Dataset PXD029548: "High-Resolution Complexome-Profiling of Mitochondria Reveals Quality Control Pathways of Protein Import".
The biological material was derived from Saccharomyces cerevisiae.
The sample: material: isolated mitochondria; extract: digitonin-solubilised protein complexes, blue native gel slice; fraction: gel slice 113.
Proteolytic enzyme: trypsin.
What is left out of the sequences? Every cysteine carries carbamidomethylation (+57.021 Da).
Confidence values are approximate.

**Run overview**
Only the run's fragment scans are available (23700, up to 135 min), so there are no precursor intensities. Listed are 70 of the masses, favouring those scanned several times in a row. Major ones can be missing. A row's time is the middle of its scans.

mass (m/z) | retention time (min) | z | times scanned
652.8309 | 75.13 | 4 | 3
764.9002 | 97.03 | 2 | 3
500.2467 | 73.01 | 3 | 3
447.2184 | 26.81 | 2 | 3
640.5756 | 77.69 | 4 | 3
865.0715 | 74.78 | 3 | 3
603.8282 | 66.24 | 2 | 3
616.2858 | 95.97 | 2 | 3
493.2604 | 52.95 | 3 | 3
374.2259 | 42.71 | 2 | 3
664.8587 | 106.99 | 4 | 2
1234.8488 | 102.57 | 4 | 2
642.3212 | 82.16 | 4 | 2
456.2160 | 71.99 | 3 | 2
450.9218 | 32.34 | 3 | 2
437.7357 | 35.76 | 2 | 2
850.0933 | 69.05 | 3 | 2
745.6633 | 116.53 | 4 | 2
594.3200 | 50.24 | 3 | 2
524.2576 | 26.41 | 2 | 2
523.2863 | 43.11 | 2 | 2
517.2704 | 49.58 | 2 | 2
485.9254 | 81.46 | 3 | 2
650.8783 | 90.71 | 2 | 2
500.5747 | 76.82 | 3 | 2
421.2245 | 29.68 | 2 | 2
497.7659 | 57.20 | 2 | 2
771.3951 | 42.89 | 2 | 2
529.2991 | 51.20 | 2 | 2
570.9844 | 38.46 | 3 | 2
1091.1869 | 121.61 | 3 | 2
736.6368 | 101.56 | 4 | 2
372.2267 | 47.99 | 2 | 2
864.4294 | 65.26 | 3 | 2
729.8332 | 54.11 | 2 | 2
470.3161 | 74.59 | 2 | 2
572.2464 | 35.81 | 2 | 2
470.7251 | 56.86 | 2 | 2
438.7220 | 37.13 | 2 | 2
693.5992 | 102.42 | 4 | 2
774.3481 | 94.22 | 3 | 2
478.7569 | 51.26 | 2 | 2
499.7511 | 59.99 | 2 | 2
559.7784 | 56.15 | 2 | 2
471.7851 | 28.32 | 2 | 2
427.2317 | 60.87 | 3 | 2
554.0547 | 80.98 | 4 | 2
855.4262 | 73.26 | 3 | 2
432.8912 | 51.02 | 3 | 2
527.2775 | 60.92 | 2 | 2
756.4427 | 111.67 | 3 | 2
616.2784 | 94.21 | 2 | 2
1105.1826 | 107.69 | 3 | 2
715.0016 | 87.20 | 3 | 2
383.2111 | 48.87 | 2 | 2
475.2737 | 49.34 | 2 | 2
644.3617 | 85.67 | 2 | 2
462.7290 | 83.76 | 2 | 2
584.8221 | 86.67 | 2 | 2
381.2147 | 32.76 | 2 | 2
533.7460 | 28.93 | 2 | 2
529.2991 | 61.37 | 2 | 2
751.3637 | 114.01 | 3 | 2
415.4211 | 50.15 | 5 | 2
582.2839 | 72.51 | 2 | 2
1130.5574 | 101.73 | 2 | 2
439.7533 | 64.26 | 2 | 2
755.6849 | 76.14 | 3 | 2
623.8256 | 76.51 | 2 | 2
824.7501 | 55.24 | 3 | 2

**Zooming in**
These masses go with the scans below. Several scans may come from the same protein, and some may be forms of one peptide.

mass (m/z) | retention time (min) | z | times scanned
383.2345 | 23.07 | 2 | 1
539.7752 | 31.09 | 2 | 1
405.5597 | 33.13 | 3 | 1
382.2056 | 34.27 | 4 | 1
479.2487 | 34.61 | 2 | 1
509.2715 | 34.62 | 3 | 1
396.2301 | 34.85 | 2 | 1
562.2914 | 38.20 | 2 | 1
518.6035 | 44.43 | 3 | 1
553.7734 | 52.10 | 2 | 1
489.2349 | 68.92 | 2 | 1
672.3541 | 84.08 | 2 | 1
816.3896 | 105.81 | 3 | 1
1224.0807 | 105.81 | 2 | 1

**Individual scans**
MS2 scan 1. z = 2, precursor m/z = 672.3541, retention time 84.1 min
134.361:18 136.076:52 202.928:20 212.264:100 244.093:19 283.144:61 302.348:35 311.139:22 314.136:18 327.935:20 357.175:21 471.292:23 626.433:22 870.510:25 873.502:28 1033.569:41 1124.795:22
Candidates:
* YFYEDLKLPR - 90%
Explained peaks: a2 at 283.144, imm Y at 136.076, y8 at 1033.569, y7 at 870.510, b2 at 311.139, y5 at 626.433

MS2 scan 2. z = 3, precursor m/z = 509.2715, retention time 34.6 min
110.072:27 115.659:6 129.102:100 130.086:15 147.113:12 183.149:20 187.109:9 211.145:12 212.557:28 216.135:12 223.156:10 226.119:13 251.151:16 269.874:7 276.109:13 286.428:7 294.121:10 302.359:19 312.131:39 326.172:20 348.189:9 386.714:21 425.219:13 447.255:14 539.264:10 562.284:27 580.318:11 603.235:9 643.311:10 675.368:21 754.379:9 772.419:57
Candidates:
* SSHLNSKPLDVSNK - 99%
Explained peaks: y1-H2O at 129.102, y7 at 772.419, b3 at 312.131, y5 at 562.284, imm H at 110.072, y6 at 675.368, y7++ at 386.714, int(PLD) at 326.172, int(PL-CO) at 183.149, int(HL) at 251.151, y1-NH3 at 130.086, y4 at 447.255, b4 at 425.219, y1 at 147.113, int(SK) at 216.135, int(PL) at 211.145, b5 at 539.264, b3-H2O at 294.121, int(HL-CO) at 223.156, b7 at 754.379, y3 at 348.189, int(VS) at 187.109

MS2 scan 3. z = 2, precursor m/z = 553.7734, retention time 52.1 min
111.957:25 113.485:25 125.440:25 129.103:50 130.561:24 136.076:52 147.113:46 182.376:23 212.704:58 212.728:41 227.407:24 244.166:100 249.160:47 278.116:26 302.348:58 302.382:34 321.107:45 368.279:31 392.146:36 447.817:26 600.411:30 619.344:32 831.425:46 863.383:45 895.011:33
Candidates:
* [Formyl]-YEALDKDPK - 85%
Explained peaks: y2 at 244.166, imm Y at 136.076, y1-H2O at 129.103, y1 at 147.113, b2 at 321.107, b7 at 863.383, b3 at 392.146

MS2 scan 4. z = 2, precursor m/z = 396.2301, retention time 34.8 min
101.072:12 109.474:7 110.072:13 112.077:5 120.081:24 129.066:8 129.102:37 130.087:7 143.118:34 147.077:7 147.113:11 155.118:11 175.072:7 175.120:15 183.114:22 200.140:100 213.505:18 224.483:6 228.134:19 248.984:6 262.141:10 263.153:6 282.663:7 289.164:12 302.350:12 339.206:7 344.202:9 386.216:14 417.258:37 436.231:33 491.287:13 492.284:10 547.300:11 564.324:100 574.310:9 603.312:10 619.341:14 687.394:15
Candidates:
* NLFGGRK - 75%
Explained peaks: a2 at 200.140, y5 at 564.324, y4 at 417.258, y1-H2O at 129.102, imm F at 120.081, b2 at 228.134, y5-NH3 at 547.300, y1 at 147.113, y5++ at 282.663, y6++ at 339.206, y1-NH3 at 130.087

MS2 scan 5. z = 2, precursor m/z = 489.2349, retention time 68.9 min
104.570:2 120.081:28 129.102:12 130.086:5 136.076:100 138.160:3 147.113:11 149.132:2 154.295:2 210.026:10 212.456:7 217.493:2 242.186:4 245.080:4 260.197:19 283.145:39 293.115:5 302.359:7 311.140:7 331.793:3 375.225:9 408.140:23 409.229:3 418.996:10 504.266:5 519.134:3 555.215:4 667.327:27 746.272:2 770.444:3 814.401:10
Against scan 1, the neutral mass is about 366.24 Da lighter. The peaks in common include scan 1's b2. Shifted by that mass: scan 1's y5 to 260.197 (y2 here), y7 to 504.266 (y4 here), y8 to 667.327 (y5 here).
Candidates:
* YFYEDLK - 99%
Explained peaks: imm Y at 136.076, a2 at 283.145, imm F at 120.081, y5 at 667.327, int(YED) at 408.140, y2 at 260.197, y1-H2O at 129.102, y1 at 147.113, y6 at 814.401, y3 at 375.225, b2 at 311.140, int(YE) at 293.115, y4 at 504.266, y1-NH3 at 130.086, y2-H2O at 242.186

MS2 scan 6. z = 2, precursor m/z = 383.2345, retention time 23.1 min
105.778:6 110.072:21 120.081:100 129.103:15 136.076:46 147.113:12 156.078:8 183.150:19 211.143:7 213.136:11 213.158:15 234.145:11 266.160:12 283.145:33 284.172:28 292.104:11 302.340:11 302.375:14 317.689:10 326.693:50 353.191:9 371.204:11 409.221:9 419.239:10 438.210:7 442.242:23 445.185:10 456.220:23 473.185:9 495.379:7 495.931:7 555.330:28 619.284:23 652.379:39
Candidates:
* IPLAHSK - 99%
Explained peaks: y6++ at 326.693, y6 at 652.379, y5 at 555.330, y4 at 442.242, imm H at 110.072, a2 at 183.150, y1-H2O at 129.103, y1 at 147.113, y3 at 371.204, y2 at 234.145, y6-H2O++ at 317.689, int(PLAH) at 419.239, int(LAHS) at 409.221, y3-H2O at 353.191, b2 at 211.143

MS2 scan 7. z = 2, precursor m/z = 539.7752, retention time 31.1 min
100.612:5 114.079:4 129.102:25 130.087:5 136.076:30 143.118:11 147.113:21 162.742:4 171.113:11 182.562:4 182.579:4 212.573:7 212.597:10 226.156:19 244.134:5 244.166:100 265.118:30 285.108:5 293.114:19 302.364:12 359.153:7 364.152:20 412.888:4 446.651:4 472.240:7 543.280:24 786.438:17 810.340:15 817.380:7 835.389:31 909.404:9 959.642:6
Compared with scan 3, this peptide measures about 28.00 Da lighter. Shared peaks include scan 3's y1 and y2. Moved by the same mass: scan 3's b2 to 293.114, b3 to 364.152, b7 to 835.389.
Candidates:
* YEALDKDPK - 99%
Explained peaks: y2 at 244.166, b7 at 835.389, imm Y at 136.076, a2 at 265.118, y1-H2O at 129.102, y1 at 147.113, b3 at 364.152, y2-H2O at 226.156, b2 at 293.114, y7 at 786.438, int(LDKD) at 472.240, b7-H2O at 817.380, y1-NH3 at 130.087

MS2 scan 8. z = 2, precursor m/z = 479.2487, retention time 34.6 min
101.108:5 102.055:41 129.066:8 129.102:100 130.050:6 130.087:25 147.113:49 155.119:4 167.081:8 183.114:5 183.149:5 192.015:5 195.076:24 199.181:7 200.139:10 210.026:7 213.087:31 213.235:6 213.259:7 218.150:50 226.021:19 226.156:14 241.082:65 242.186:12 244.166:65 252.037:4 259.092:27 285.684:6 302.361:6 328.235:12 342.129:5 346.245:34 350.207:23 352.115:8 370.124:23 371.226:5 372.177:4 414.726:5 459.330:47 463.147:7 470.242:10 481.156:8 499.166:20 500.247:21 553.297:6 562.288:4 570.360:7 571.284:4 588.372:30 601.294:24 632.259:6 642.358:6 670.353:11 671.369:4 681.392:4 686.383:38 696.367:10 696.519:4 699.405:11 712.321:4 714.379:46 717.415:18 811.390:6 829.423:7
Candidates:
* [Gln->pyro-Glu]-QEEELKAK - 99%
Explained peaks: y1-H2O at 129.102, b2 at 241.082, y2 at 218.150, y1 at 147.113, y4 at 459.330, imm E at 102.055, y3 at 346.245, a2 at 213.087, y5 at 588.372, int(EE) at 259.092, y1-NH3 at 130.087, b3 at 370.124, y6-H2O++ at 350.207, b4 at 499.166, y6 at 717.415, int(LK) at 242.186, y3-H2O at 328.235, y6-H2O at 699.405, parent-H2O++ at 470.242, y2-H2O at 200.139, b4-H2O at 481.156, b3-H2O at 352.115, y5-H2O at 570.360, y7-NH3 at 829.423, y5-H2O++ at 285.684, b7 at 811.390, imm K at 101.108, a3 at 342.129, y7-H2O++ at 414.726, int(ELK) at 371.226, int(EEL) at 372.177

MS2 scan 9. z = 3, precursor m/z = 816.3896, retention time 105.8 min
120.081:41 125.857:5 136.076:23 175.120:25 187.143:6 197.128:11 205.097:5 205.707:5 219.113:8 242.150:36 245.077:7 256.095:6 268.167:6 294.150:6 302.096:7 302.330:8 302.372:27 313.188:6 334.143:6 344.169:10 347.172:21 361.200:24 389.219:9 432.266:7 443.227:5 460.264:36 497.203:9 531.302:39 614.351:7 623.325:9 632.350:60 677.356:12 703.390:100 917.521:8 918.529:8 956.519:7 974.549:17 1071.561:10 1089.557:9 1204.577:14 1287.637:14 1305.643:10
Candidates:
* GAIFAYDEGFATDDGTLATAVWR - 99%
Explained peaks: y6 at 703.390, y5 at 632.350, imm F at 120.081, y4 at 531.302, b5 at 460.264, b3 at 242.150, y1 at 175.120, y2 at 361.200, imm Y at 136.076, y9 at 974.549, y11 at 1204.577, y12-H2O at 1287.637, y12 at 1305.643, y10-H2O at 1071.561, y2-NH3 at 344.169, int(FAYD) at 497.203, b6 at 623.325, b4 at 389.219, y10 at 1089.557, y8 M+1 at 918.529, int(FA) at 219.113, y8 at 917.521, y5-H2O at 614.351, int(DEG) at 302.096, y9-H2O at 956.519, int(DE) at 245.077, int(GF) at 205.097

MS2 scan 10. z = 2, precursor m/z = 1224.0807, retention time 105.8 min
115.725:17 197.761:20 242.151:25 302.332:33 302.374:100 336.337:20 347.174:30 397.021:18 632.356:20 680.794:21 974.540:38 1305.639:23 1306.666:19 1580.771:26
The same neutral mass as scan 9, at another charge and at about the same time. The peaks in common include scan 9's b3, y5, y9 and y12.
Candidates:
* GAIFAYDEGFATDDGTLATAVWR - 60%
Explained peaks: y9 at 974.540, y15 at 1580.771, b3 at 242.151, y12 at 1305.639, y5 at 632.356

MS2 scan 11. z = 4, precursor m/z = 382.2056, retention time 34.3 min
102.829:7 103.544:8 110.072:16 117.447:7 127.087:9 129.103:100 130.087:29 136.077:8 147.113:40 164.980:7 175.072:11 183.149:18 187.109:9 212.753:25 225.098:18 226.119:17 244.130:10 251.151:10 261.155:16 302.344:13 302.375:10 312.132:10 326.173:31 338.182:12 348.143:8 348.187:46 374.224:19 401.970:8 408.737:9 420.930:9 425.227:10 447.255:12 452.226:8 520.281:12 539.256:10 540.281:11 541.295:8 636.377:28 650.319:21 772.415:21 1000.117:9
The same neutral mass as scan 2, at another charge and at about the same time. The peaks in common include that scan's b3, b5, y1, y3, y4 and y7.
Candidates:
* SSHLNSKPLDVSNK - 99%
Explained peaks: y1-H2O at 129.103, y3 at 348.187, y1 at 147.113, int(PLD) at 326.173, y1-NH3 at 130.087, y7 at 772.415, y2 at 261.155, imm H at 110.072, y6++ at 338.182, y4 at 447.255, b10++ at 540.281, b2 at 175.072, b5 at 539.256, b3 at 312.132, y2-NH3 at 244.130, int(SHLN) at 452.226

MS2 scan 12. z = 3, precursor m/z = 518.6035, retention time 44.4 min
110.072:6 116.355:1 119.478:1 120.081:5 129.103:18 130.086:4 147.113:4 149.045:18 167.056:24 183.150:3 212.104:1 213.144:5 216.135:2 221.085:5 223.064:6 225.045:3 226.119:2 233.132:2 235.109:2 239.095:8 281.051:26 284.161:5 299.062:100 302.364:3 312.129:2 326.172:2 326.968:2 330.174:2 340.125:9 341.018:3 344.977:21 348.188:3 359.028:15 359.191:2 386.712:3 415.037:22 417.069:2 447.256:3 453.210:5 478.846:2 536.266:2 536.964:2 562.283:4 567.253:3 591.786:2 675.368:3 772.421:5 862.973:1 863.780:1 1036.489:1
Candidates:
* [Formyl]-SSHLNSKPLDVSNK - 30%
* S[Formyl]SHLNSKPLDVSNK - 5%
* SS[Formyl]HLNSKPLDVSNK - 5%
Explained peaks, assuming the first: y1-H2O at 129.103, b3 at 340.125, imm H at 110.072, y7 at 772.421, b4 at 453.210, y1 at 147.113, y5 at 562.283, y1-NH3 at 130.086, b5 at 567.253, y7++ at 386.712, y3 at 348.188, y4 at 447.256, y6 at 675.368, a3 at 312.129, y3-H2O at 330.174

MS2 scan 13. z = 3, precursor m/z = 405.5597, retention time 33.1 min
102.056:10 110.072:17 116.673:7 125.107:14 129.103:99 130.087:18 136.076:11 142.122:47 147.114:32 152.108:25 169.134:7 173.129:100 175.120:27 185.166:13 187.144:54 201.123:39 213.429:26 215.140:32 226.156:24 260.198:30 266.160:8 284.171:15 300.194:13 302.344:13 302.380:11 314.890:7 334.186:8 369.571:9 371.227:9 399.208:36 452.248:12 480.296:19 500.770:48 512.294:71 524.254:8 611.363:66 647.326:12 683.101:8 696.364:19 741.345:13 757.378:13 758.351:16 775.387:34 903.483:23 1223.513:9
Candidates:
* LTPKQEEELK - 99%
Explained peaks: y1-H2O at 129.103, a2 at 187.144, y8++ at 500.770, y6 at 775.387, y1 at 147.114, b2 at 215.140, y2 at 260.198, y7 at 903.483, y1-NH3 at 130.087, int(PKQEEE) at 741.345, y6-H2O at 757.378, y7++ at 452.248, y5 at 647.326, imm E at 102.056, y3-H2O at 371.227, y8+++ at 334.186

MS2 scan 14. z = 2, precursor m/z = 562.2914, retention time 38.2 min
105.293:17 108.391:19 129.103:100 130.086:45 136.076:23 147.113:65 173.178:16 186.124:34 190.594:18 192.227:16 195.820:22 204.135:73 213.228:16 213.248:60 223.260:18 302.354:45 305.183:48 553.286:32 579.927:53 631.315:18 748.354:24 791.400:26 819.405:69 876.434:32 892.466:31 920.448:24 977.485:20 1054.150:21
Candidates:
* LSDREFATGK - 90%
Explained peaks: y1-H2O at 129.103, y2 at 204.135, b7 at 819.405, y1 at 147.113, y3 at 305.183, y1-NH3 at 130.086, y2-H2O at 186.124, parent-H2O++ at 553.286, y7-NH3 at 791.400, b8 at 920.448, b6 at 748.354, b9 at 977.485

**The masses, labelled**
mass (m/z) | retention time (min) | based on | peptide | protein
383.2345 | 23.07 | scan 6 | IPLAHSK | CBP3
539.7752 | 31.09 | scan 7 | YEALDKDPK | CBP3
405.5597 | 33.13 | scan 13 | LTPKQEEELK | CBP3
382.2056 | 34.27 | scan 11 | SSHLNSKPLDVSNK | CBP3
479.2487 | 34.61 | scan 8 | [Gln->pyro-Glu]-QEEELKAK | CBP3
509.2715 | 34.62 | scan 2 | SSHLNSKPLDVSNK | CBP3
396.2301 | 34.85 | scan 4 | NLFGGRK (uncertain) | CBP3, if the peptide is right
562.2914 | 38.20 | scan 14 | LSDREFATGK | CBP3
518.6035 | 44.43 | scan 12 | [Formyl]-SSHLNSKPLDVSNK (only a guess) | CBP3, if the peptide is right
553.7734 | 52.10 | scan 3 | [Formyl]-YEALDKDPK | CBP3
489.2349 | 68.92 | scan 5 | YFYEDLK | CBP3
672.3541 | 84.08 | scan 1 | YFYEDLKLPR | CBP3
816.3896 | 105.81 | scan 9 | GAIFAYDEGFATDDGTLATAVWR | CBP3
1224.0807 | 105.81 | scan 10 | GAIFAYDEGFATDDGTLATAVWR (uncertain) | CBP3, if the peptide is right

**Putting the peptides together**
- Scans 1, 2, 3, 5, 6, 7, 8, 9, 11, 13 and 14: 9 peptides of Protein CBP3, mitochondrial (CBP3, P21560). These scans cover residues 51-64, 74-80, 142-151, 223-245, 276-285, 298-309 and 314-322 of its 335 residues. Scans 4, 10 and 12 may belong here too.